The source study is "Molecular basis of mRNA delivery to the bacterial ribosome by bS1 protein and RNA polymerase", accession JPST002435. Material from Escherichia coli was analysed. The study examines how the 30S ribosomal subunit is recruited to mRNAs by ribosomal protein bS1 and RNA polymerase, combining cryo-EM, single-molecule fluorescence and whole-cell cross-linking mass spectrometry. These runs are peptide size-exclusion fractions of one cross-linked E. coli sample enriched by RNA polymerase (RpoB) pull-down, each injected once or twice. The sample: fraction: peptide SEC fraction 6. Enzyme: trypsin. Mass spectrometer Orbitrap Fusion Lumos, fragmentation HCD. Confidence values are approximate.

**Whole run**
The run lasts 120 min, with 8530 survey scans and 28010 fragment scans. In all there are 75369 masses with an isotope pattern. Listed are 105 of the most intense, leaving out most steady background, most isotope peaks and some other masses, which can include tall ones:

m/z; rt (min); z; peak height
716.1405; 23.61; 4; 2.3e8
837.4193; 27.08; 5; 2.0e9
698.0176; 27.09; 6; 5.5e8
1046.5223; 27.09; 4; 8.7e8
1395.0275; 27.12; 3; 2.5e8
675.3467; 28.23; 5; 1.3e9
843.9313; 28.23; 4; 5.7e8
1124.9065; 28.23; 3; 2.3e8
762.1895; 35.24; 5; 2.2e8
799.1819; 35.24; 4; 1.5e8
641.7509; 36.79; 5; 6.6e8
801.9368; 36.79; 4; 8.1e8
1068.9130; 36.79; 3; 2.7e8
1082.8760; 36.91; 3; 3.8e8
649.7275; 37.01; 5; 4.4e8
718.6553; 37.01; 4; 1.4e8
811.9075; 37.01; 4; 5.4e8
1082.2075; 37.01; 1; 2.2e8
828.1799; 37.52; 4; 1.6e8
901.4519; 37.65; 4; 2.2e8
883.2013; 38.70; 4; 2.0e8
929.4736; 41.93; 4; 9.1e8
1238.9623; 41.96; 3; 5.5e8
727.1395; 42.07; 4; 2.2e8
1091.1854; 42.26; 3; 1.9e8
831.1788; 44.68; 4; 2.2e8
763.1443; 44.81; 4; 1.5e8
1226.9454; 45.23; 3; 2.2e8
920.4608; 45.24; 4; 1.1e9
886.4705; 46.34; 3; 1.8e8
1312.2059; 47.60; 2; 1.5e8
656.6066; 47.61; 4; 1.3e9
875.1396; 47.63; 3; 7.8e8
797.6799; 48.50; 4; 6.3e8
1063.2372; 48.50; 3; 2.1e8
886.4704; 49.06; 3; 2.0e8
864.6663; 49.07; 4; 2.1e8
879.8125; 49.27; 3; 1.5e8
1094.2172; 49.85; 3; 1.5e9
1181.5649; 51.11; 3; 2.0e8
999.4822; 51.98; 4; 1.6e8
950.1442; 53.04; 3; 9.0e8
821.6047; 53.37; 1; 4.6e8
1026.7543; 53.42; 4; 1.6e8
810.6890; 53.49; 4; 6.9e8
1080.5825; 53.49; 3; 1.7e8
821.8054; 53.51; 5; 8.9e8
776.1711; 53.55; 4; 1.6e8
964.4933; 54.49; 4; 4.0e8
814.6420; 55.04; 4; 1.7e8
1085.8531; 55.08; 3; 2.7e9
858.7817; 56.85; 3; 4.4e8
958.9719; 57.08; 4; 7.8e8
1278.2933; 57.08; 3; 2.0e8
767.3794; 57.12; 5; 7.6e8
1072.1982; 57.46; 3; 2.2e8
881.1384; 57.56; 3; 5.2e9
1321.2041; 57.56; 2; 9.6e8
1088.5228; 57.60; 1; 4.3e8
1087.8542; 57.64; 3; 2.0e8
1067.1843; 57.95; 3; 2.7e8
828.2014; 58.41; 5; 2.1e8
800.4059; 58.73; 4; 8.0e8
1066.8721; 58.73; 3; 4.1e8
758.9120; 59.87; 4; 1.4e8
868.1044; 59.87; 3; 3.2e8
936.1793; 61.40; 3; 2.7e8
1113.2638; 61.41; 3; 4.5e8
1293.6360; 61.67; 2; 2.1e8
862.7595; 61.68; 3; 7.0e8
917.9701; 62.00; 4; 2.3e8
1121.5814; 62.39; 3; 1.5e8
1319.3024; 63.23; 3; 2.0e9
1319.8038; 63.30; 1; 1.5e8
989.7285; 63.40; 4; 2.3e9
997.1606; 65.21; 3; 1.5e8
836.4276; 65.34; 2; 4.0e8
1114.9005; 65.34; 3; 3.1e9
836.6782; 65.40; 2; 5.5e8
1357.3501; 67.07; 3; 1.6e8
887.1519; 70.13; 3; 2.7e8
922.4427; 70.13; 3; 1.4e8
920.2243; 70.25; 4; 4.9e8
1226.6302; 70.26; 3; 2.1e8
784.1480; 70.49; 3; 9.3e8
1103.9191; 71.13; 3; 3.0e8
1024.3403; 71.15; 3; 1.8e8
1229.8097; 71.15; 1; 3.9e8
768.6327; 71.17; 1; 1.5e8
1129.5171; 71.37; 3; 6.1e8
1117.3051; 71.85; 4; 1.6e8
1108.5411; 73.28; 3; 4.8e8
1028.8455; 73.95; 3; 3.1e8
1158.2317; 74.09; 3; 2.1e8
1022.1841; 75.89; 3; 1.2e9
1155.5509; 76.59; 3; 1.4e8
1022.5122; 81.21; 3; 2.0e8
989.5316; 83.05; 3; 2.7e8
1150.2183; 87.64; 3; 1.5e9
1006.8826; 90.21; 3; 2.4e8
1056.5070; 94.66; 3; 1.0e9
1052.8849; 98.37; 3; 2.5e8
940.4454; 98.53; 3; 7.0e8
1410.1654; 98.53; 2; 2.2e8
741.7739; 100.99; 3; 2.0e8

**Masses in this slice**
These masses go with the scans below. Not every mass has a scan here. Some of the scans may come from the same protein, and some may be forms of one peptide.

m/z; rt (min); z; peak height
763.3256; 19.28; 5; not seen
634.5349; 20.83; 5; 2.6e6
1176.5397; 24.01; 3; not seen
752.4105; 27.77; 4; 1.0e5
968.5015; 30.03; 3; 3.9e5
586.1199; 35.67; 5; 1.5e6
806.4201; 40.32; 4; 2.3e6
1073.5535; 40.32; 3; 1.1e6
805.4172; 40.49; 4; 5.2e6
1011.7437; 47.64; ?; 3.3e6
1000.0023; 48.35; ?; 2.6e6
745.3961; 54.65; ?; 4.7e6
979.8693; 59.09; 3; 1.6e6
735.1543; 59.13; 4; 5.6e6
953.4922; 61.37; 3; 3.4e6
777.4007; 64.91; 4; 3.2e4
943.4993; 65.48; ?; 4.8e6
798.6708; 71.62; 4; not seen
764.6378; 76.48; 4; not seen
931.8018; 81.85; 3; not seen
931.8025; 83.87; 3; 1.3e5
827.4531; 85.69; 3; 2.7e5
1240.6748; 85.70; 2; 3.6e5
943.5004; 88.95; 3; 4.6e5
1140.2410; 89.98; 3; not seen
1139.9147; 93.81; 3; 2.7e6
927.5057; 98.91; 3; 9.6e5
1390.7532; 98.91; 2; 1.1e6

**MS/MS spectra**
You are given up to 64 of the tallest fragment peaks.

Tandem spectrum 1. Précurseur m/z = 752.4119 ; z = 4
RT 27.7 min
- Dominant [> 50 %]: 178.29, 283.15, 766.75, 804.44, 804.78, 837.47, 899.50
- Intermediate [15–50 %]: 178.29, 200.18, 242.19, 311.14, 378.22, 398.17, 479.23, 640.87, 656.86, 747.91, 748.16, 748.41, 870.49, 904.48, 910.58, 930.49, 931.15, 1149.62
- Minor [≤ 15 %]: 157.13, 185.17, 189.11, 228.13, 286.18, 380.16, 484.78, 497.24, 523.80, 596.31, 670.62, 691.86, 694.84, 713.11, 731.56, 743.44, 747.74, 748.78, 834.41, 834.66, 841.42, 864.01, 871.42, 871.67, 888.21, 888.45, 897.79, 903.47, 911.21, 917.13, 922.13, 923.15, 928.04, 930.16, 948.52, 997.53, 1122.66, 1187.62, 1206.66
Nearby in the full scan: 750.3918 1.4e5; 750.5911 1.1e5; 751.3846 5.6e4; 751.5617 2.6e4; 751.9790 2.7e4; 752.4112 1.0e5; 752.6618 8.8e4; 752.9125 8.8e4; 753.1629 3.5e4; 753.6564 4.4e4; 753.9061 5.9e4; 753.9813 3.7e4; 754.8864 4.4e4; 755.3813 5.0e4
Fragment assignments:
- int VQ, 228.13
- a2+, 283.15
- int SVV, 286.18
- b2+, 311.14
- b3-H2O+, 380.16
- b3+, 398.17
- b4-H2O+, 479.23
- b4+, 497.24
- b5+, 596.31
- y20+++, 747.74
- parent-H2O++++, 747.91
- parent-NH3++++, 748.16
- b7-H2O+, 748.41
- y21+++, 766.75
- y22+++, 804.44
- y22+++ M+1, 804.78
- y23+++, 837.47
- y15++, 864.01
- y24+++, 870.49
- y25+++, 899.50
- y8+, 910.58
- y16++, 928.04
- y26+++, 948.52
- y10+, 1122.66
- y21++, 1149.62
Peptide: YFSVVIGGDDVQNKKPHPDPLLLVAER
Confidence: 0.90
Source protein: Phosphoglycolate phosphatase (gph, P58422)

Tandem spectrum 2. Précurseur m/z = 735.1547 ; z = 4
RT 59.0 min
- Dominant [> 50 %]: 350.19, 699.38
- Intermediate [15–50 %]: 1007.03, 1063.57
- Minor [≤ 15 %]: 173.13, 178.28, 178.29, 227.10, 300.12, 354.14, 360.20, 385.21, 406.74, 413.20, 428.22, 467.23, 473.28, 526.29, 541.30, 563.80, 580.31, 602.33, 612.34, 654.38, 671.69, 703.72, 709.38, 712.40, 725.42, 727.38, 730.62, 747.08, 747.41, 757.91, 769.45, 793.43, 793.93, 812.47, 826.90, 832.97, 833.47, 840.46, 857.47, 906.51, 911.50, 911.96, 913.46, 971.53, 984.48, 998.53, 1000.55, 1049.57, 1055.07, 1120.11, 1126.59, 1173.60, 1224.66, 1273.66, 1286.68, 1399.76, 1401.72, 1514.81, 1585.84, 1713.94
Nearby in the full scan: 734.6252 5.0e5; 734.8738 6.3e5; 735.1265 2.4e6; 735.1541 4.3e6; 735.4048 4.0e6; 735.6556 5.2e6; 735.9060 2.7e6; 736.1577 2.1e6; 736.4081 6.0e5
Fragment assignments:
- int PE, 227.10
- int PSD, 300.12
- y6++, 350.19
- b3+, 354.14
- y3+, 360.20
- y7++, 406.74
- int PSDL, 413.20
- int KPSD, 428.22
- b4+, 467.23
- y4+, 473.28
- int PSDLI, 526.29
- b11++, 563.80
- b5+, 580.31
- y5+, 602.33
- b19+++, 671.69
- y6+, 699.38
- b20+++, 709.38
- y13++, 712.40
- b6+, 727.38
- b21+++, 747.08
- b21+++ M+1, 747.41
- b14++, 757.91
- b15++, 793.43
- b15++ M+1, 793.93
- y7+, 812.47
- y15++, 832.97
- y15++ M+1, 833.47
- b7+, 840.46
- b16++, 857.47
- y16++, 906.51
- b8+, 911.50
- b9+, 998.53
- b19++, 1007.03
- y20++, 1049.57
- b20-NH3++, 1055.07
- b20++, 1063.57
- b21++, 1120.11
- b11+, 1126.59
- y11+, 1224.66
- b12+, 1273.66
- b13+, 1401.72
- b14+, 1514.81
- b15+, 1585.84
- b16+, 1713.94
Peptide: TDHILFIASGAFQIAKPSDLIPELQGR
Confidence: 0.99
Source protein: ATP-dependent protease ATPase subunit HslU (hslU, P0A6H6)

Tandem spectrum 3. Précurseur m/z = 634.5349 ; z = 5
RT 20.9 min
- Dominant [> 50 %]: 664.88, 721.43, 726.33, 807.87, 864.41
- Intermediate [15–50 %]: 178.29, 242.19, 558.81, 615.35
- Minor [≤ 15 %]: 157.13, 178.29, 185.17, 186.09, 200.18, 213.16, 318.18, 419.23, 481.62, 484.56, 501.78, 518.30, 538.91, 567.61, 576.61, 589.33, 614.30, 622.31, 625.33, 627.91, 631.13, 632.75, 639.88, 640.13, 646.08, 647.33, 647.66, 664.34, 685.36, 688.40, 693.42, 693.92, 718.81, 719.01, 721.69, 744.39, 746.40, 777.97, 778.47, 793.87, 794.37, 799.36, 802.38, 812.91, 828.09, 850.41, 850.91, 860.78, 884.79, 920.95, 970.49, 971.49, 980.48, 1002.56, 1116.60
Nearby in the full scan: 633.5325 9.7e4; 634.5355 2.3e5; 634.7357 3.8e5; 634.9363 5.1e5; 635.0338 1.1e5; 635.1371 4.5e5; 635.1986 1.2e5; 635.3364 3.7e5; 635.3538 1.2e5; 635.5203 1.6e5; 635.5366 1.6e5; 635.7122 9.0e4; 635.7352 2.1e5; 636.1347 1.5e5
Fragment assignments:
- int IV-CO, 185.17
- int NA, 186.09
- int IV, 213.16
- y3+, 318.18
- y4+, 419.23
- b13+++, 484.56
- y10++, 501.78
- y5+, 518.30
- b14+++, 538.91
- y11++, 558.81
- b15+++, 576.61
- y6+, 589.33
- b16+++, 614.30
- y12++, 615.35
- parent-NH3^5, 631.13
- b17+++, 647.33
- b17+++ M+1, 647.66
- y13++, 664.88
- y7+, 688.40
- y14++, 721.43
- b13++, 726.33
- y15++, 777.97
- y15++ M+1, 778.47
- b14++, 807.87
- b23+++, 860.78
- b15++, 864.41
- b16++, 920.95
- b17++, 970.49
- y10+, 1002.56
- y11+, 1116.60
Peptide: HKAEYTPHVDTGDYIIVLNADKVAVTGNK
Confidence: 0.90
Source protein: Large ribosomal subunit protein uL13 (rplM, P0AA12)

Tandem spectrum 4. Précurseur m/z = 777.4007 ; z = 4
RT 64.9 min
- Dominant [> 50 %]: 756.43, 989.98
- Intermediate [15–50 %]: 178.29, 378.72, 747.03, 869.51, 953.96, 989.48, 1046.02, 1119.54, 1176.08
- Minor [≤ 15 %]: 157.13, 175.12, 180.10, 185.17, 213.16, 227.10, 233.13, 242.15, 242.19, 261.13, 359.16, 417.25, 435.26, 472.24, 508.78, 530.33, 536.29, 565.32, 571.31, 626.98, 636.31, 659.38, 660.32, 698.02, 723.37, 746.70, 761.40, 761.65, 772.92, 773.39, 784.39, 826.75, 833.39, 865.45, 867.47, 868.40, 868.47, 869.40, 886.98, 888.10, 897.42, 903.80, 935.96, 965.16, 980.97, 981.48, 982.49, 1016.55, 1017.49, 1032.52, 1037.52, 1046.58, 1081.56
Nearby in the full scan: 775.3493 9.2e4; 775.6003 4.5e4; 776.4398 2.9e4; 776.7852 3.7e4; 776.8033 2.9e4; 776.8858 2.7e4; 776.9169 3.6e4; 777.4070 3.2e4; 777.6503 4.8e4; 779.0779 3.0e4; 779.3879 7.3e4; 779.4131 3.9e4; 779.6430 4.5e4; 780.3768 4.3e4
Fragment assignments:
- y1+, 175.12
- int PE, 227.10
- int LM[+15.9949]-CO, 233.13
- int QL, 242.15
- int LM[+15.9949], 261.13
- y6++, 378.72
- y3+, 417.25
- y7++, 435.26
- y8++, 508.78
- y4+, 530.33
- y9++, 565.32
- b17+++, 636.31
- y5+, 659.38
- b20+++, 746.70
- b20+++ M+1, 747.03
- y6+, 756.43
- parent-CH4SO++++, 761.40
- parent-CH4SO++++ M+1, 761.65
- b21+++, 784.39
- y7+, 869.51
- b16++, 897.42
- b17++, 953.96
- b18-NH3++, 980.97
- b18++, 989.48
- b18++ M+1, 989.98
- y8+, 1016.55
- b19++, 1046.02
- y18++, 1046.58
- b20++, 1119.54
- b21++, 1176.08
Peptide: DASHYQQGQGTQLLHEIALM[+15.9949]LPELLER
Confidence: 0.90
Source protein: Uncharacterized protein YigA (yigA, P23305)

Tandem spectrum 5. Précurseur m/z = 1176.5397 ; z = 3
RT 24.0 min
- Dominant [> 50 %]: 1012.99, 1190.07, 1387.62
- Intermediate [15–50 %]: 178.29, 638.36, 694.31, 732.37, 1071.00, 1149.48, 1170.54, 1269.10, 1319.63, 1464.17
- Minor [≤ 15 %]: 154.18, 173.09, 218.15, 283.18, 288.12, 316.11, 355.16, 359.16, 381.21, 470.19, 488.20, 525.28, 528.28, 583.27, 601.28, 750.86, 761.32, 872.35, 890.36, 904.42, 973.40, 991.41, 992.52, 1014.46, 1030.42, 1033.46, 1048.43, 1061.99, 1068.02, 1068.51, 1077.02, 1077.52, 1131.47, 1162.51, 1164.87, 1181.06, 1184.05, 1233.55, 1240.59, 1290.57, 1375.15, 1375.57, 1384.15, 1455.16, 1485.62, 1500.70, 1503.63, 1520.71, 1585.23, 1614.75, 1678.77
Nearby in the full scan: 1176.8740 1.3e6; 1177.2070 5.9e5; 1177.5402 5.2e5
Fragment assignments:
- b2+, 173.09
- y2+, 218.15
- int PGK, 283.18
- b3+, 288.12
- int DAE, 316.11
- int PEQ, 355.16
- b4+, 359.16
- y3+, 381.21
- b5-H2O+, 470.19
- b5+, 488.20
- int PGKQN, 525.28
- y4+, 528.28
- b6-H2O+, 583.27
- b6+, 601.28
- int PGKQNL, 638.36
- y13++, 694.31
- y6+, 732.37
- y14++, 750.86
- b7+, 761.32
- b8-H2O+, 872.35
- b8+, 890.36
- y8+, 904.42
- b9-H2O+, 973.40
- b9+, 991.41
- y19++, 1012.99
- b19++, 1014.46
- b10-H2O+, 1030.42
- y9+, 1033.46
- b10+, 1048.43
- b20-H2O++, 1061.99
- y20-H2O++, 1068.02
- y20-NH3++, 1068.51
- b20++, 1071.00
- y20++, 1077.02
- y20++ M+1, 1077.52
- b11-H2O+, 1131.47
- b11+, 1149.48
- y10+, 1162.51
- parent-H2O+++, 1170.54
- y22-H2O++, 1181.06
- y22++, 1190.07
- y11+, 1233.55
- y23++, 1240.59
- y24++, 1269.10
- y12+, 1290.57
- y25++, 1319.63
- y26-H2O++, 1375.15
- b13+, 1375.57
- y26++, 1384.15
- y13+, 1387.62
- y27-H2O++, 1455.16
- y27++, 1464.17
- b14-H2O+, 1485.62
- y14+, 1500.70
- b14+, 1503.63
- y28++, 1520.71
- y29++, 1585.23
- y15+, 1614.75
Peptide: TADAELC[+57.0215]ETGTPEQPGKQNLPGAEEGDGFFYAK
Confidence: 0.99
Source protein: Ribosomal RNA small subunit methyltransferase B (rsmB, Q8XEE5)

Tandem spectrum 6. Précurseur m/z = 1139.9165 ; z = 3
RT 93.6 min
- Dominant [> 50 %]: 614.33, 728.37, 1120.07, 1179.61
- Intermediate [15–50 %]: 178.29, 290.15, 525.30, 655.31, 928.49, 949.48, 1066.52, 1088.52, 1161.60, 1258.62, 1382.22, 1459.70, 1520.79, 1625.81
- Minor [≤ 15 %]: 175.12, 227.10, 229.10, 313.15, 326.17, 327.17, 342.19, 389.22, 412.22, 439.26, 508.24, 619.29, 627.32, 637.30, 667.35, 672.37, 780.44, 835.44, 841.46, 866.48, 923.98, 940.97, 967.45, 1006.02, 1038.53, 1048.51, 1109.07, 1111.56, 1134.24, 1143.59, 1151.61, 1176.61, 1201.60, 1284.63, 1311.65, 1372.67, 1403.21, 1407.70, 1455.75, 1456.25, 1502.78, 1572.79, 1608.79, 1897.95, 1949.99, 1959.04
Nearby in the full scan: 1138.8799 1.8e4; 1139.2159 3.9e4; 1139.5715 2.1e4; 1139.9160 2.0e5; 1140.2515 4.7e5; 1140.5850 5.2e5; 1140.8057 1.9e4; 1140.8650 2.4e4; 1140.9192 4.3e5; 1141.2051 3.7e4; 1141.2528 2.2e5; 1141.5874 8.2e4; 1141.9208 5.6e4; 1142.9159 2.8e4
Fragment assignments:
- y1+, 175.12
- int PE, 227.10
- int PM, 229.10
- y2+, 290.15
- int PSQ, 313.15
- int PEV, 326.17
- b4-H2O+, 327.17
- int IPM, 342.19
- y3+, 389.22
- int PSQV, 412.22
- int LPEV, 439.26
- b5+, 508.24
- int PSQVI, 525.30
- y5+, 614.33
- a6+, 627.32
- b6-H2O+, 637.30
- b6+, 655.31
- int PMLPEV, 667.35
- y6+, 728.37
- y7+, 841.46
- y8+, 928.49
- y17-NH3++, 940.97
- y17++, 949.48
- b9+, 967.45
- y18++, 1006.02
- a10+, 1038.53
- b10-H2O+, 1048.51
- b10+, 1066.52
- y9+, 1088.52
- y20-NH3++, 1111.56
- y20++, 1120.07
- parent-NH3+++, 1134.24
- a11+, 1151.61
- b11-H2O+, 1161.60
- y21++, 1176.61
- b11+, 1179.61
- y10+, 1201.60
- y11+, 1258.62
- y12+, 1372.67
- y25++, 1382.22
- b13+, 1407.70
- y26++, 1455.75
- y26++ M+1, 1456.25
- y13+, 1459.70
- b14-H2O+, 1502.78
- b14+, 1520.79
- y14+, 1572.79
- y17+, 1897.95
- b18+, 1959.04
Peptide: GTSVYFPSQVIPMLPEVLSNGLC[+57.0215]SLNPQVDR
Confidence: 0.99
Source protein: Ribonuclease R (rnr, P21499)

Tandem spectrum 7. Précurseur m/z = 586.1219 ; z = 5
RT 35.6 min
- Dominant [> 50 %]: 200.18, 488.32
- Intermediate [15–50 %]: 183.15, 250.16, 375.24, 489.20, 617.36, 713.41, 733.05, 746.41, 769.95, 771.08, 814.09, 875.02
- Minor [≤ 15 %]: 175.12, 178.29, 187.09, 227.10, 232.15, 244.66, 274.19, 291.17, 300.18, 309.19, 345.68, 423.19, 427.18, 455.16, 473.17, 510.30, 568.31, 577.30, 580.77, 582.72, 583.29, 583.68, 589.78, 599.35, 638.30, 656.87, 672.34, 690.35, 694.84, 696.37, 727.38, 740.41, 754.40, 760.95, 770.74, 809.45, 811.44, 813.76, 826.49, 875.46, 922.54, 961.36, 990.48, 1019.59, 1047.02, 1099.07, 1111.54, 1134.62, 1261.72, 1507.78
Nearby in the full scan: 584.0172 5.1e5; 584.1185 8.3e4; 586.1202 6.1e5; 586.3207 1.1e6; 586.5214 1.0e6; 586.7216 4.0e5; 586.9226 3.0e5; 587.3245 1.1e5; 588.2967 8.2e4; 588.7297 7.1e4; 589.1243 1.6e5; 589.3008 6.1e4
Fragment assignments:
- y1+, 175.12
- y4++, 244.66
- y5-H2O++, 300.18
- y5++, 309.19
- y3+, 375.24
- y4+, 488.32
- parent-NH3^5, 582.72
- y5-H2O+, 599.35
- y5+, 617.36
- b9-CH4SO+, 809.45
- b15-NH3+, 1507.78
Peptide: IIM[+15.9949]GLAGNSPQDVVIDEIPAFIELVTR
Confidence: 0.50
Source protein: L-serine dehydratase TdcG (tdcG, P42630), if the peptide is right

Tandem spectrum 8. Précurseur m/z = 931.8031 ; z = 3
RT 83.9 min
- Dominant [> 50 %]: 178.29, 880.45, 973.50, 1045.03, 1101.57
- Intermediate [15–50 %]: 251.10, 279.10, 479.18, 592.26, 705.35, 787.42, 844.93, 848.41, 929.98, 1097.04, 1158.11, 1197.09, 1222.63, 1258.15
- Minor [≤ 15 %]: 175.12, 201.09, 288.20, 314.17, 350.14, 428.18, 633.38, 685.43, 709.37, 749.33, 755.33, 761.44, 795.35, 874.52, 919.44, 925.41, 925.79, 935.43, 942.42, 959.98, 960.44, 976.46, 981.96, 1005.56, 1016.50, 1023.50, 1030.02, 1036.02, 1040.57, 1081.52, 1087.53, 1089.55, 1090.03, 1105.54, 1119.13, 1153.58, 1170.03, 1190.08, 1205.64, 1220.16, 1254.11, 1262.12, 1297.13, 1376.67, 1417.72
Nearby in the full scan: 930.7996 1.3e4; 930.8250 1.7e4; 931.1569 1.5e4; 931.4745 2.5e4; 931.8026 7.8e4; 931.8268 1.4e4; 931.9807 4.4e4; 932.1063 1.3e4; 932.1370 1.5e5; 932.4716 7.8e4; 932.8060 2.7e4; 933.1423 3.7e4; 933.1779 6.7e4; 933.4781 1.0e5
Fragment assignments:
- y1+, 175.12
- int AE, 201.09
- a2+, 251.10
- b2+, 279.10
- y2+, 288.20
- int AEL, 314.17
- b3+, 350.14
- b4+, 479.18
- b5+, 592.26
- y5+, 633.38
- b6+, 705.35
- y12++, 709.37
- y6+, 761.44
- y13++, 787.42
- y14++, 844.93
- b7+, 848.41
- y7+, 874.52
- y15++, 880.45
- parent-H2O+++, 925.79
- y16++, 929.98
- b8+, 935.43
- b17++, 960.44
- y17++, 973.50
- y8+, 1005.56
- b9-H2O+, 1016.50
- y18-H2O++, 1036.02
- y18++, 1045.03
- b10-H2O+, 1087.53
- y19++, 1101.57
- b10+, 1105.54
- y20++, 1158.11
- y10+, 1205.64
- y21++, 1222.63
- y22++, 1258.15
- b12+, 1376.67
- y12+, 1417.72
Peptide: DYAELLE[+14.0157]SVADRPDAEMLQTMLLR
Confidence: 0.90
Source protein: Ribonuclease R (rnr, P21499)

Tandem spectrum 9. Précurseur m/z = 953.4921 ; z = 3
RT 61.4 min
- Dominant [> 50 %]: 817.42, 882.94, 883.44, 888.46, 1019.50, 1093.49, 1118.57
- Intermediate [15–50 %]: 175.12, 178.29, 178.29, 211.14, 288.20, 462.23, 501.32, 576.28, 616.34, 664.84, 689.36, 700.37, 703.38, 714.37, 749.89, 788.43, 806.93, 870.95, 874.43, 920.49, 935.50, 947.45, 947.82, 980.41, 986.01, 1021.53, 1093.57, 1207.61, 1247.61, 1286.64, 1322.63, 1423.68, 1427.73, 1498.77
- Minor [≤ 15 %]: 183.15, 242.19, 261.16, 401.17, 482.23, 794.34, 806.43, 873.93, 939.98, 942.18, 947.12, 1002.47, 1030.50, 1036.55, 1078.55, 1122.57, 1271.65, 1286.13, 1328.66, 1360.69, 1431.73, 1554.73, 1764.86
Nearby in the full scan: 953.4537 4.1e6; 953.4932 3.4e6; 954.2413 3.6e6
Fragment assignments:
- y1+, 175.12
- b2+, 261.16
- y2+, 288.20
- int YLQG, 462.23
- y4+, 501.32
- y5+, 616.34
- b12++, 664.84
- y6+, 703.38
- b13++, 714.37
- b14++, 749.89
- b15++, 806.43
- b15++ M+1, 806.93
- y7+, 817.42
- b16++, 870.95
- y8+, 888.46
- b17++, 920.49
- parent-NH3+++, 947.82
- b18++, 986.01
- y9-NH3+, 1002.47
- y9+, 1019.50
- b19++, 1021.53
- b9+, 1030.50
- b20++, 1078.55
- y10+, 1118.57
- y11+, 1247.61
- b11+, 1271.65
- b24++, 1286.13
- b24++ M+1, 1286.64
- b12+, 1328.66
- y12+, 1360.69
- b13+, 1427.73
- y13+, 1431.73
- b14+, 1498.77
Peptide: LFAETPHAYLQGVALEVMANSDNVLR
Confidence: 0.99
Source protein: Mannose-6-phosphate isomerase (manA, P00946)

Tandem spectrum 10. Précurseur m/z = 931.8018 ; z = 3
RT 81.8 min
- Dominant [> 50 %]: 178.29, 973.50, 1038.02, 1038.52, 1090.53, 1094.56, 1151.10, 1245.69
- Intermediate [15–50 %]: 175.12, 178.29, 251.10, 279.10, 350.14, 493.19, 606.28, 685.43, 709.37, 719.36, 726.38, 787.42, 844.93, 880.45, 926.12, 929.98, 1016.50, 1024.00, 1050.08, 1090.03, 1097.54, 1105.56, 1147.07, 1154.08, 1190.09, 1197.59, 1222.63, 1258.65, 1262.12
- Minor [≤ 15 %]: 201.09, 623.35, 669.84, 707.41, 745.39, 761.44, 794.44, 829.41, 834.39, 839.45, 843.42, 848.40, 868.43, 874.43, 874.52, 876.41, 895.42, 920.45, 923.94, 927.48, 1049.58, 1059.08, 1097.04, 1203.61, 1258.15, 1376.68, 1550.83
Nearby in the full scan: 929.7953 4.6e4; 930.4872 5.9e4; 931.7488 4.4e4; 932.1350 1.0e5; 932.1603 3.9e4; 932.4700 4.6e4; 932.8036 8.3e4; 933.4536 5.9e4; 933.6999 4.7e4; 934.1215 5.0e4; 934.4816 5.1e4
Same precursor as scan 8, but 2 min earlier. A modification may sit on another residue here, which would move the fragments between the two sites. Recurring here: that scan's y12++, y13++, y14++, y15++, y16++, y17++, y21++ and y22++.
Fragment assignments:
- y1+, 175.12
- int AE, 201.09
- a2+, 251.10
- b2+, 279.10
- b3+, 350.14
- b4+, 493.19
- b5+, 606.28
- y12++, 709.37
- b6+, 719.36
- y6+, 761.44
- y13++, 787.42
- y14++, 844.93
- b7+, 848.40
- y7+, 874.52
- y15++, 880.45
- parent-NH3+++, 926.12
- y16++, 929.98
- y17++, 973.50
- b9-H2O+, 1016.50
- y18++, 1038.02
- y18++ M+1, 1038.52
- y19++, 1094.56
- y20++, 1151.10
- y21++, 1222.63
- y22++, 1258.15
- y22++ M+1, 1258.65
- b12+, 1376.68
Peptide: DYAE[+14.0157]LLESVADRPDAEMLQTMLLR
Confidence: 0.90
Source protein: Ribonuclease R (rnr, P21499)

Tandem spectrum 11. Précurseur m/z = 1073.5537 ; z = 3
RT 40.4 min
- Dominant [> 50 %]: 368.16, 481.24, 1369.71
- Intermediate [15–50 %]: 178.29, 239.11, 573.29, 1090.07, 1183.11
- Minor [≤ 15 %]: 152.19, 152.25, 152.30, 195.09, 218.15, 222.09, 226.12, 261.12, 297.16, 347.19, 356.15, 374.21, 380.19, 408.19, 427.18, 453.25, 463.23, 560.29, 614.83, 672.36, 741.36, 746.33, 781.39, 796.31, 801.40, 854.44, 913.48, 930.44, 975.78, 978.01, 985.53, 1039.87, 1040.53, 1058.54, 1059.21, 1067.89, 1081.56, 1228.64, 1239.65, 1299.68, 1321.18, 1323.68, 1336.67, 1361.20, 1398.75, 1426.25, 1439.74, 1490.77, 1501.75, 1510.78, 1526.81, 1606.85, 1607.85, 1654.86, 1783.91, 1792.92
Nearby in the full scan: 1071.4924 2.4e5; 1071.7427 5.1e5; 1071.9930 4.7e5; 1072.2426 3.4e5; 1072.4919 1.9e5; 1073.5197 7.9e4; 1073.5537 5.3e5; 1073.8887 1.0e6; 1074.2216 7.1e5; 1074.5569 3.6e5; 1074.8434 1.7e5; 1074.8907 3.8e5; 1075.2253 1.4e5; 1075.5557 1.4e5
Fragment assignments:
- y2+, 218.15
- int PQ, 226.12
- b2+, 239.11
- int PY, 261.12
- int PQA, 297.16
- y3+, 347.19
- int PEE, 356.15
- b3+, 368.16
- int IPY, 374.21
- int HEI, 380.19
- int PEEA, 427.18
- a4+, 453.25
- b4-H2O+, 463.23
- b4+, 481.24
- b5-H2O+, 560.29
- y5+, 573.29
- y11++, 614.83
- y6+, 672.36
- b6+, 741.36
- y7+, 801.40
- b7+, 854.44
- y8+, 930.44
- y27+++, 1039.87
- b8+, 1040.53
- y9+, 1058.54
- parent-NH3+++, 1067.89
- y20-NH3++, 1081.56
- y20++, 1090.07
- y21++, 1183.11
- y11+, 1228.64
- y22++, 1239.65
- y12+, 1299.68
- y23++, 1321.18
- b23++, 1323.68
- b11+, 1336.67
- y24-NH3++, 1361.20
- y24++, 1369.71
- y13+, 1398.75
- y25++, 1426.25
- y26++, 1490.77
- y14+, 1526.81
- y15+, 1654.86
- y16+, 1783.91
Peptide: THEIPYIWPQAVEQQVAGLKEEVPEEAK
Confidence: 0.99
Source protein: Ribonuclease R (rnr, P21499)

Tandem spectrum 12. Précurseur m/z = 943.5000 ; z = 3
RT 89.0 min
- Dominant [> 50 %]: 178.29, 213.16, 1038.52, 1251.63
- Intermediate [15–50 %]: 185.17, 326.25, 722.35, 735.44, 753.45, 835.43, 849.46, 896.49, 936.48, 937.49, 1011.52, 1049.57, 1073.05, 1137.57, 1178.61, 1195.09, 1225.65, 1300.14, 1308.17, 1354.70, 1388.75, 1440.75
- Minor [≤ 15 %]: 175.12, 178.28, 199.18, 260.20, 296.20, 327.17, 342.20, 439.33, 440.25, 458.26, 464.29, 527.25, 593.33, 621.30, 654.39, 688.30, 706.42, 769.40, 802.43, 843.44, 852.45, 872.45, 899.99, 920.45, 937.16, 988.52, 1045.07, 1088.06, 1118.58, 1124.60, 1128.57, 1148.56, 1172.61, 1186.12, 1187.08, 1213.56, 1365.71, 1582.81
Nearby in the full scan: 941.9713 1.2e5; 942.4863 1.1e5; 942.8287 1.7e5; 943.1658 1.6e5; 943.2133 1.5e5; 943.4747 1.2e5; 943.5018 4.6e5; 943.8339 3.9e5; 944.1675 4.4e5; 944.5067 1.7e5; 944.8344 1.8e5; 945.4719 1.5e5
Fragment assignments:
- y1+, 175.12
- int PVV, 296.20
- b4-H2O+, 327.17
- b5-H2O+, 440.25
- b5+, 458.26
- y4+, 621.30
- b7+, 654.39
- int PLSM[+15.9949]EN, 688.30
- y5+, 722.35
- b8-H2O+, 735.44
- b8+, 753.45
- y6+, 835.43
- y7+, 936.48
- parent-H2O+++, 937.49
- y17++, 1038.52
- y8+, 1049.57
- y18++, 1088.06
- y9+, 1178.61
- y20++, 1186.12
- y11+, 1388.75
- b14+, 1440.75
Peptide: SLGSLPVVPLSM[+15.9949]ENPIELTLTEW[+31.9898]VR
Confidence: 0.85
Source protein: Recombination-associated protein RdgC (rdgC, P36767)

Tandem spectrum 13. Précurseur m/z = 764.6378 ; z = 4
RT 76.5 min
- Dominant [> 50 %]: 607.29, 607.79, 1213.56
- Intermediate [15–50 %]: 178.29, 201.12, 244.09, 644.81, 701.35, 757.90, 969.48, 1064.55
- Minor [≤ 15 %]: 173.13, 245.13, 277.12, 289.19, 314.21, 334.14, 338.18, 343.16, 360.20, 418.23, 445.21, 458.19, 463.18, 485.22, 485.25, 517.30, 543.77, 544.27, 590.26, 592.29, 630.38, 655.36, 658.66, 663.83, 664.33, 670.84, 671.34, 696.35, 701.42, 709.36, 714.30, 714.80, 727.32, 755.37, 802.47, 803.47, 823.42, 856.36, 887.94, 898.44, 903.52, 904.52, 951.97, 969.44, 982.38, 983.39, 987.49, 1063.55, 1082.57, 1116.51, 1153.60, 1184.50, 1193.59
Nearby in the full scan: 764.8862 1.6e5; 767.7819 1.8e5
Fragment assignments:
- y2+, 338.18
- b4-NH3+, 485.22
- y3+, 485.25
- b9++, 543.77
- b9++ M+1, 544.27
- b15+++, 592.29
- b11++, 644.81
- y5+, 655.36
- b17+++, 658.66
- b18+++, 696.35
- b12++, 701.35
- b13++, 757.90
- b14++, 823.42
- b15++, 887.94
- y7+, 898.44
- b16++, 951.97
- y8+, 969.48
- b17++, 987.49
- y9-H2O+, 1064.55
- y9+, 1082.57
- y10+, 1153.60
Peptide: NHIHVLEENMALLMEQAIANEGLFYR
Confidence: 0.99
Source protein: Uncharacterized protein YigA (yigA, P23305)

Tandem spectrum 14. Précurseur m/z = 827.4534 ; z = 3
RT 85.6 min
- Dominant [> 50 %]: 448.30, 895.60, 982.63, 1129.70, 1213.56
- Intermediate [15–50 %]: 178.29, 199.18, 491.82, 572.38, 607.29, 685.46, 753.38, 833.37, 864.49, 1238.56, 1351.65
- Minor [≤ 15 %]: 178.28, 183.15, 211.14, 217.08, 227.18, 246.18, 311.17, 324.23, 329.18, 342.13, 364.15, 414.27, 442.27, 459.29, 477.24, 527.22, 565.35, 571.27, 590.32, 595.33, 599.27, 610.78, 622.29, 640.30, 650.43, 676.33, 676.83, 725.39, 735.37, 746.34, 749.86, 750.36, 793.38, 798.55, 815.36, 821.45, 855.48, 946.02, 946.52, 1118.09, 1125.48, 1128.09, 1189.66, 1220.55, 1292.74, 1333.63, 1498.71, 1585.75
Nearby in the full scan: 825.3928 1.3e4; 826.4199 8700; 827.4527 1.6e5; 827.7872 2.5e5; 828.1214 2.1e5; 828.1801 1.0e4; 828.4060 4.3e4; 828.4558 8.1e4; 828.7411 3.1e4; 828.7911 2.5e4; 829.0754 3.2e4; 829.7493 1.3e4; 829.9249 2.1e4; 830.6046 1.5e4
Fragment assignments:
- int PL-CO, 183.15
- a2+, 199.18
- int PL, 211.14
- int SE, 217.08
- b2+, 227.18
- y2+, 246.18
- int PLL, 324.23
- int PED, 342.13
- int SEF, 364.15
- y4-NH3+, 442.27
- y8++, 448.30
- y4+, 459.29
- int ISEF, 477.24
- y9++, 491.82
- int SEFY, 527.22
- y10++, 565.35
- y5+, 572.38
- b5+, 590.32
- int PEDSGL, 599.27
- int PLLLNV, 650.43
- y6+, 685.46
- a6+, 725.39
- b6-H2O+, 735.37
- b6+, 753.38
- y7+, 798.55
- parent-H2O+++, 821.45
- y16-H2O++, 855.48
- y16++, 864.49
- y8+, 895.60
- y17++, 946.02
- y17++ M+1, 946.52
- y9+, 982.63
- y10+, 1129.70
- b11-H2O+, 1220.55
- b11+, 1238.56
- b12-H2O+, 1333.63
- b12+, 1351.65
- b13+, 1498.71
- b14+, 1585.75
Peptide: LISEFYPEDSGLFSPLLLNVVK
Confidence: 0.99
Source protein: Mannose-6-phosphate isomerase (manA, P00946)

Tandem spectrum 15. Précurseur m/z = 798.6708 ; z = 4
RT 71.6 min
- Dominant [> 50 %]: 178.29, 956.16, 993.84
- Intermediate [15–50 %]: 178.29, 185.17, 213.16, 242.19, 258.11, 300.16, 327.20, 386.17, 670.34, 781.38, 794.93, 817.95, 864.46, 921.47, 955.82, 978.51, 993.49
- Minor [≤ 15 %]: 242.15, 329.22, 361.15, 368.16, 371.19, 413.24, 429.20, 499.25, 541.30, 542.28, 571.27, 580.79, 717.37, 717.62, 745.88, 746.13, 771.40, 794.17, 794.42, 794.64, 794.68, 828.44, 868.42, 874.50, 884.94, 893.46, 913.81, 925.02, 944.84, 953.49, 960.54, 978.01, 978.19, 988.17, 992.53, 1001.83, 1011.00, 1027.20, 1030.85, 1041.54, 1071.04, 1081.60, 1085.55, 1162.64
Fragment assignments:
- a2+, 185.17
- b2+, 213.16
- int DAI, 300.16
- b3+, 327.20
- int AIDA, 371.19
- parent-H2O++++, 794.17
- parent-NH3++++, 794.42
- y14++, 828.44
- y7+, 893.46
- y16++, 921.47
- y25+++, 955.82
- y25+++ M+1, 956.16
- y17++, 978.01
- y17++ M+1, 978.51
- y8+, 992.53
- y26+++, 993.84
- y19++, 1071.04
- y10+, 1162.64
Peptide: LVNPEELKQDAIDAVEQHGIVFIDE[+14.0157]IDK
Confidence: 0.20
Also possible: LVNPEELKQDAIDAVEQHGIVFID[+14.0157]EIDK (confidence 0.10); LVNPEELKQDAIDAVEQHGIVFIDEID[+14.0157]K (confidence 0.10)
Source protein: ATP-dependent protease ATPase subunit HslU (hslU, P0A6H6), if the peptide is right

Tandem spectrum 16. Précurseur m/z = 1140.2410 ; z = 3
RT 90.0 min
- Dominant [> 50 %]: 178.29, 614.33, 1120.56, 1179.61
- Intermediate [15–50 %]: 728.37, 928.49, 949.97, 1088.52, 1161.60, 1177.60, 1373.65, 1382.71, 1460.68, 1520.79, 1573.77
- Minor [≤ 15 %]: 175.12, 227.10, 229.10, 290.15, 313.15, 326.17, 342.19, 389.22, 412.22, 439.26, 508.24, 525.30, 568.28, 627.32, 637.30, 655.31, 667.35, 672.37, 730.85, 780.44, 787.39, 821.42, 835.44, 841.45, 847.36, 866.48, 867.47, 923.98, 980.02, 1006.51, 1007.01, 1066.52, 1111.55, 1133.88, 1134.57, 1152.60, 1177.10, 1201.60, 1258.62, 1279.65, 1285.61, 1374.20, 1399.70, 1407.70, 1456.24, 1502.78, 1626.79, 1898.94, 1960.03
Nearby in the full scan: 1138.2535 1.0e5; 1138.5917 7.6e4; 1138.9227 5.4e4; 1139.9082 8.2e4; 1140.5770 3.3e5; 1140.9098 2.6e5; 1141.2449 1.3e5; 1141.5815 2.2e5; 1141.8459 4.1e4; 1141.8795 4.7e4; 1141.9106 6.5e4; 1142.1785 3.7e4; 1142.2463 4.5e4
Relative to scan 6, this peptide measures about 0.97 Da heavier. The peaks in common include scan 6's y3+, y5+, y6+, y7+, y8+, y9+, y10+ and y11+. Moved by the same mass, divided by the ion's charge: that scan's y12+ to 1373.65, y13+ to 1460.68, y14+ to 1573.77, y17+ to 1898.94, y17++ to 949.97.
Fragment assignments:
- y1+, 175.12
- int PE, 227.10
- int PM, 229.10
- y2+, 290.15
- int PSQ, 313.15
- int PEV, 326.17
- int IPM, 342.19
- y3+, 389.22
- int PSQV, 412.22
- int LPEV, 439.26
- b5+, 508.24
- int PSQVI, 525.30
- int PMLPE, 568.28
- y5+, 614.33
- a6+, 627.32
- b6-H2O+, 637.30
- b6+, 655.31
- int PMLPEV, 667.35
- y6+, 728.37
- y13++, 730.85
- y14++, 787.39
- y7+, 841.45
- y8+, 928.49
- y17++, 949.97
- y18++, 1006.51
- y18++ M+1, 1007.01
- b10+, 1066.52
- y9+, 1088.52
- y20-H2O++, 1111.55
- y20++, 1120.56
- parent-NH3+++, 1134.57
- b11-H2O+, 1161.60
- y21++, 1177.10
- y21++ M+1, 1177.60
- b11+, 1179.61
- y10+, 1201.60
- y11+, 1258.62
- y12+, 1373.65
- y25-NH3++, 1374.20
- y25++, 1382.71
- b13+, 1407.70
- y26++, 1456.24
- y13+, 1460.68
- b14-H2O+, 1502.78
- b14+, 1520.79
- y14+, 1573.77
- y17+, 1898.94
Peptide: GTSVYFPSQVIPMLPEVLSN[+0.9840]GLC[+57.0215]SLNPQVDR
Confidence: 0.99
Source protein: Ribonuclease R (rnr, P21499)

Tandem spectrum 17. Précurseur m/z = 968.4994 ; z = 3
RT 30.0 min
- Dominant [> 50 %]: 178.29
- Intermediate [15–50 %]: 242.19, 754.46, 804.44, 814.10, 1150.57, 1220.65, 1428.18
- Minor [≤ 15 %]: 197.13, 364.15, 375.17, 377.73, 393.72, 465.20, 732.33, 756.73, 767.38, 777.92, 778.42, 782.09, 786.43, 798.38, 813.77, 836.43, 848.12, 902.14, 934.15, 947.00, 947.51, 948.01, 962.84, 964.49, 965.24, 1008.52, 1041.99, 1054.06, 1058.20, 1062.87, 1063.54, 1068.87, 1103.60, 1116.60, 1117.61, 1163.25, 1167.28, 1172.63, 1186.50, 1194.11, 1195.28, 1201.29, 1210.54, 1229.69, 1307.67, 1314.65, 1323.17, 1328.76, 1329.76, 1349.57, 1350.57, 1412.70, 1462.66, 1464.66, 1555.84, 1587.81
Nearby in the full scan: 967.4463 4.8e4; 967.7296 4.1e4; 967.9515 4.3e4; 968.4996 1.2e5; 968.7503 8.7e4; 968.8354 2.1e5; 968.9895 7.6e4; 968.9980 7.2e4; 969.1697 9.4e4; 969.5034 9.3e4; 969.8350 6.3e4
Fragment assignments:
- b3+, 364.15
- b4+, 465.20
- b7+, 798.38
- y11+, 1116.60
- y11+ M+1, 1117.61
- b11+, 1186.50
- y12+, 1229.69
- y13+, 1328.76
- y13+ M+1, 1329.76
- b12+, 1349.57
- b12+ M+1, 1350.57
- b13+, 1462.66
Peptide: AEYTPHVDTGDYIIVLNADKVAVTGNK
Confidence: 0.90
Source protein: Large ribosomal subunit protein uL13 (rplM, P0AA12)

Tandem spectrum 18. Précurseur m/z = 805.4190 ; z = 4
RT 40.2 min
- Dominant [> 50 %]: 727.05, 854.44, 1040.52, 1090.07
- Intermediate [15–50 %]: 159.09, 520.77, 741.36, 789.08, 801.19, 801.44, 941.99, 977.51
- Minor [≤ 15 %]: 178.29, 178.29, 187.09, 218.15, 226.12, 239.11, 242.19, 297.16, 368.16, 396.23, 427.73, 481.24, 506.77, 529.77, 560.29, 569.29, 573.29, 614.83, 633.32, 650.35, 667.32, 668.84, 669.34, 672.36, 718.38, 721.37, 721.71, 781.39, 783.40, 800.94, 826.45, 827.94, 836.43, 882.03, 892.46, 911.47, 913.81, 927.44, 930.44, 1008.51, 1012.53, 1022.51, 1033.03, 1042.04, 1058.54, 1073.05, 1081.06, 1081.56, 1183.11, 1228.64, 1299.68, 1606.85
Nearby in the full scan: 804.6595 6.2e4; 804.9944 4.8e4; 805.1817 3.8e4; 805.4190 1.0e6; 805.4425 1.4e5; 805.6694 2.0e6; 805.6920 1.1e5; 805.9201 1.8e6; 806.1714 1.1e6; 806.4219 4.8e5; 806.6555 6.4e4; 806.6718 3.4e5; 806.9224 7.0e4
Same neutral mass as scan 11, at another charge and at about the same time. Shared peaks include that scan's y6+, y8+, y9+, y11+, y11++, y12+, y20++ and y21++.
Fragment assignments:
- Imm-W, 159.09
- y2+, 218.15
- int PQ, 226.12
- b2+, 239.11
- int LK, 242.19
- int PQA, 297.16
- b3+, 368.16
- int PQAV, 396.23
- b7++, 427.73
- b4+, 481.24
- b8++, 520.77
- y9++, 529.77
- b5-H2O+, 560.29
- b9++, 569.29
- y5+, 573.29
- y11++, 614.83
- b10++, 633.32
- y12++, 650.35
- b11++, 668.84
- b11++ M+1, 669.34
- y6+, 672.36
- b12++, 718.38
- y20+++, 727.05
- b6+, 741.36
- y21+++, 789.08
- a7+, 826.45
- y15++, 827.94
- b7-H2O+, 836.43
- b7+, 854.44
- y16++, 892.46
- y8+, 930.44
- y17++, 941.99
- y18++, 977.51
- a8+, 1012.53
- b8-H2O+, 1022.51
- y19-NH3++, 1033.03
- b8+, 1040.52
- y9+, 1058.54
- b19++, 1081.06
- y20-NH3++, 1081.56
- y20++, 1090.07
- y21++, 1183.11
- y11+, 1228.64
- y12+, 1299.68
Peptide: THEIPYIWPQAVEQQVAGLKEEVPEEAK
Confidence: 0.99
Source protein: Ribonuclease R (rnr, P21499)

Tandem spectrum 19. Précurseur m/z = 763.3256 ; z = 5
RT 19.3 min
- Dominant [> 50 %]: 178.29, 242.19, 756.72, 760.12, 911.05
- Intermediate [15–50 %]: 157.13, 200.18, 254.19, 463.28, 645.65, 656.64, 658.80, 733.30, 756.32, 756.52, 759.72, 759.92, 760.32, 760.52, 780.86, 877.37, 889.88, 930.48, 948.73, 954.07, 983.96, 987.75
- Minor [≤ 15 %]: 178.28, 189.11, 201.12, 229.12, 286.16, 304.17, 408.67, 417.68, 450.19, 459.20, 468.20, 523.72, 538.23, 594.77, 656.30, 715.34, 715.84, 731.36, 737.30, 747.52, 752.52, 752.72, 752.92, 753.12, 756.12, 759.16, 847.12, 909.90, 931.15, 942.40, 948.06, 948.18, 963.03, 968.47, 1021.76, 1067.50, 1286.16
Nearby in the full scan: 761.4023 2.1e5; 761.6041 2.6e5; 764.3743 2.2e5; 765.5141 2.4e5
Fragment assignments:
- b8-H2O++, 417.68
- b9-H2O++, 468.20
- y9++, 538.23
- y10++, 594.77
- y11++, 658.80
- y12++, 715.34
- y12++ M+1, 715.84
- b7-H2O+, 733.30
- parent-H2O^5, 759.72
- parent-NH3^5, 759.92
- parent-NH3^5 M+1, 760.12
- parent-NH3^5 M+2, 760.32
- parent-NH3^5 M+3, 760.52
- y13++, 780.86
- y22+++, 877.37
- y15++, 909.90
- y23+++, 911.05
- y24+++, 954.07
- y25+++, 987.75
Peptide: EQGHQGNTTETGGYHYSM[+15.9949]EEMLQLGQHC[+57.0215]SMAER
Confidence: 0.85
Source protein: Ribonuclease R (rnr, P21499)

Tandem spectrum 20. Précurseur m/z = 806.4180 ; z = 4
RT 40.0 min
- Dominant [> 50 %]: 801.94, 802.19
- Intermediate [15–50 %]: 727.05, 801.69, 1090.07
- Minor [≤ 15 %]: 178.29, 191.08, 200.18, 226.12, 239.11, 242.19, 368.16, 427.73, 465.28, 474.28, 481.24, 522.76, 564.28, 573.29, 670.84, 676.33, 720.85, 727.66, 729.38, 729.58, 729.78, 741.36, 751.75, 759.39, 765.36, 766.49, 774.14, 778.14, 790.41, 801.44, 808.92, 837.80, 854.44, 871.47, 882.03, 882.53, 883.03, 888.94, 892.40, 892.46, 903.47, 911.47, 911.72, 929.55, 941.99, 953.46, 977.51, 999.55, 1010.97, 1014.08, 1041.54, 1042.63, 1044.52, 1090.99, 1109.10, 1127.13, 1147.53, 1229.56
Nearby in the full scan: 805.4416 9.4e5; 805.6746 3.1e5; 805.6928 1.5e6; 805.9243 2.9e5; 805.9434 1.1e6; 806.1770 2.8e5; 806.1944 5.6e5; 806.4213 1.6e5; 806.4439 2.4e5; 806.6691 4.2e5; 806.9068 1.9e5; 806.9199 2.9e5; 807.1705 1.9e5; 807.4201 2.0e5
Fragment assignments:
- b2+, 239.11
- b3+, 368.16
- b7++, 427.73
- b4+, 481.24
- b8++, 522.76
- int PYIW[+3.9949], 564.28
- y5+, 573.29
- b11++, 670.84
- y20+++, 727.05
- b6+, 741.36
- y21+++, 790.41
- b7+, 854.44
- y16++, 892.46
- y17++, 941.99
- y18++, 977.51
- y19++, 1041.54
- b8+, 1044.52
- y20++, 1090.07
Peptide: THEIPYIW[+3.9949]PQAVEQQVAGLKEEVPEEAK
Confidence: 0.40
Source protein: Ribonuclease R (rnr, P21499), if the peptide is right

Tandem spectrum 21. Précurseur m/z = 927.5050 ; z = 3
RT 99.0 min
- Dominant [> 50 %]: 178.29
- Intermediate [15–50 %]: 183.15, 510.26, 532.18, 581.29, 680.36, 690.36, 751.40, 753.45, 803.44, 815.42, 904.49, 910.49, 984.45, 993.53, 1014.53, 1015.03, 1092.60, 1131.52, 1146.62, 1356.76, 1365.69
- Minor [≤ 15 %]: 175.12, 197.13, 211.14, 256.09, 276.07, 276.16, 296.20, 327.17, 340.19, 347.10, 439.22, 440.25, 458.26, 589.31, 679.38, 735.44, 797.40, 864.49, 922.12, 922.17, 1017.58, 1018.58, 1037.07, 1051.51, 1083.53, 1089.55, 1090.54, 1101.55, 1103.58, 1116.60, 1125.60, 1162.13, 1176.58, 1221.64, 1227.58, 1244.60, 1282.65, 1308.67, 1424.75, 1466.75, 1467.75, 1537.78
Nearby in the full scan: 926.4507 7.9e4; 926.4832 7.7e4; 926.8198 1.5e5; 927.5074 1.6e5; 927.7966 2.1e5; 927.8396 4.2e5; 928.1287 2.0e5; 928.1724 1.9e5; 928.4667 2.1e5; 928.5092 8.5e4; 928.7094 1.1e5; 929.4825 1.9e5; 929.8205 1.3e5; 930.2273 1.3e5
Relative to scan 12, the neutral mass is about 47.98 Da lighter. The peaks in common include scan 12's b5+, b8+ and y1+. Moved by the same mass, divided by the ion's charge: that scan's y17++ to 1014.53, y20++ to 1162.13.
Fragment assignments:
- y1+, 175.12
- int PVV, 296.20
- b4-H2O+, 327.17
- int PIE, 340.19
- b5-H2O+, 440.25
- b5+, 458.26
- y4+, 589.31
- y5+, 690.36
- b8-H2O+, 735.44
- b8+, 753.45
- y6+, 803.44
- y7+, 904.49
- y17++, 1014.53
- y17++ M+1, 1015.03
- y8+, 1017.58
- y8+ M+1, 1018.58
- y9+, 1146.62
- y20++, 1162.13
- y11+, 1356.76
- b14+, 1424.75
Peptide: SLGSLPVVPLSMENPIELTLTEWVR
Confidence: 0.90
Source protein: Recombination-associated protein RdgC (rdgC, P36767)

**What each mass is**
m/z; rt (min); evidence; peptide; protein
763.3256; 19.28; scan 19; EQGHQGNTTETGGYHYSM[+15.9949]EEMLQLGQHC[+57.0215]SMAER; rnr
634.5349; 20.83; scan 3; HKAEYTPHVDTGDYIIVLNADKVAVTGNK; rplM
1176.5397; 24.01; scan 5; TADAELC[+57.0215]ETGTPEQPGKQNLPGAEEGDGFFYAK; rsmB
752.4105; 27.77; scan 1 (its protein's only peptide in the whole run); YFSVVIGGDDVQNKKPHPDPLLLVAER; gph (rests on one peptide)
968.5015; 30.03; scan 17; AEYTPHVDTGDYIIVLNADKVAVTGNK; rplM
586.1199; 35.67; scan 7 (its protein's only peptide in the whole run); IIM[+15.9949]GLAGNSPQDVVIDEIPAFIELVTR (uncertain); tdcG, if the peptide is right (rests on one peptide)
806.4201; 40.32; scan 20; THEIPYIW[+3.9949]PQAVEQQVAGLKEEVPEEAK (only a guess); rnr, if the peptide is right
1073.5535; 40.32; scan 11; THEIPYIWPQAVEQQVAGLKEEVPEEAK; rnr
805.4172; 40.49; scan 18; THEIPYIWPQAVEQQVAGLKEEVPEEAK; rnr
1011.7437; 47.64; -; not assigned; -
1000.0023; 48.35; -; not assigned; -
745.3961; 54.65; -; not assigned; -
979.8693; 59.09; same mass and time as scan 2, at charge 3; TDHILFIASGAFQIAKPSDLIPELQGR; hslU
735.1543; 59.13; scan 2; TDHILFIASGAFQIAKPSDLIPELQGR; hslU
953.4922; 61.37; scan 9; LFAETPHAYLQGVALEVMANSDNVLR; manA
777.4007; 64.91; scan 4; DASHYQQGQGTQLLHEIALM[+15.9949]LPELLER; yigA
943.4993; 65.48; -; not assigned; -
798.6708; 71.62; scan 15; LVNPEELKQDAIDAVEQHGIVFIDE[+14.0157]IDK (only a guess); hslU, if the peptide is right
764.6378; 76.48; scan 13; NHIHVLEENMALLMEQAIANEGLFYR; yigA
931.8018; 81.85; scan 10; DYAE[+14.0157]LLESVADRPDAEMLQTMLLR; rnr
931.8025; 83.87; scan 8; DYAELLE[+14.0157]SVADRPDAEMLQTMLLR; rnr
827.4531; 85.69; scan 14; LISEFYPEDSGLFSPLLLNVVK; manA
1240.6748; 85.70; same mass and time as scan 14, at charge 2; LISEFYPEDSGLFSPLLLNVVK; manA
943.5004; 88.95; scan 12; SLGSLPVVPLSM[+15.9949]ENPIELTLTEW[+31.9898]VR; rdgC
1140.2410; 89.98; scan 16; GTSVYFPSQVIPMLPEVLSN[+0.9840]GLC[+57.0215]SLNPQVDR; rnr
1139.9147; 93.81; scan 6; GTSVYFPSQVIPMLPEVLSNGLC[+57.0215]SLNPQVDR; rnr
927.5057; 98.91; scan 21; SLGSLPVVPLSMENPIELTLTEWVR; rdgC
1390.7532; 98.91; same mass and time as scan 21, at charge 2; SLGSLPVVPLSMENPIELTLTEWVR; rdgC

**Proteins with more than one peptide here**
- Scans 3 and 17: 2 peptides of Large ribosomal subunit protein uL13 (rplM, P0AA12). These scans cover residues 40-68 of its 142 residues.
- Scans 4 and 13: 2 peptides of Uncharacterized protein YigA (yigA, P23305). These scans cover residues 63-88 and 204-230 of its 235 residues.
- Scans 6, 8, 10, 11, 16, 18 and 19: 4 peptides of Ribonuclease R (rnr, P21499). These scans cover residues 230-257, 320-350, 518-541 and 589-621 of its 813 residues. Scan 20 may belong here too.
- Scans 9 and 14: 2 peptides of Mannose-6-phosphate isomerase (manA, P00946). These scans cover residues 219-240 and 249-274 of its 391 residues.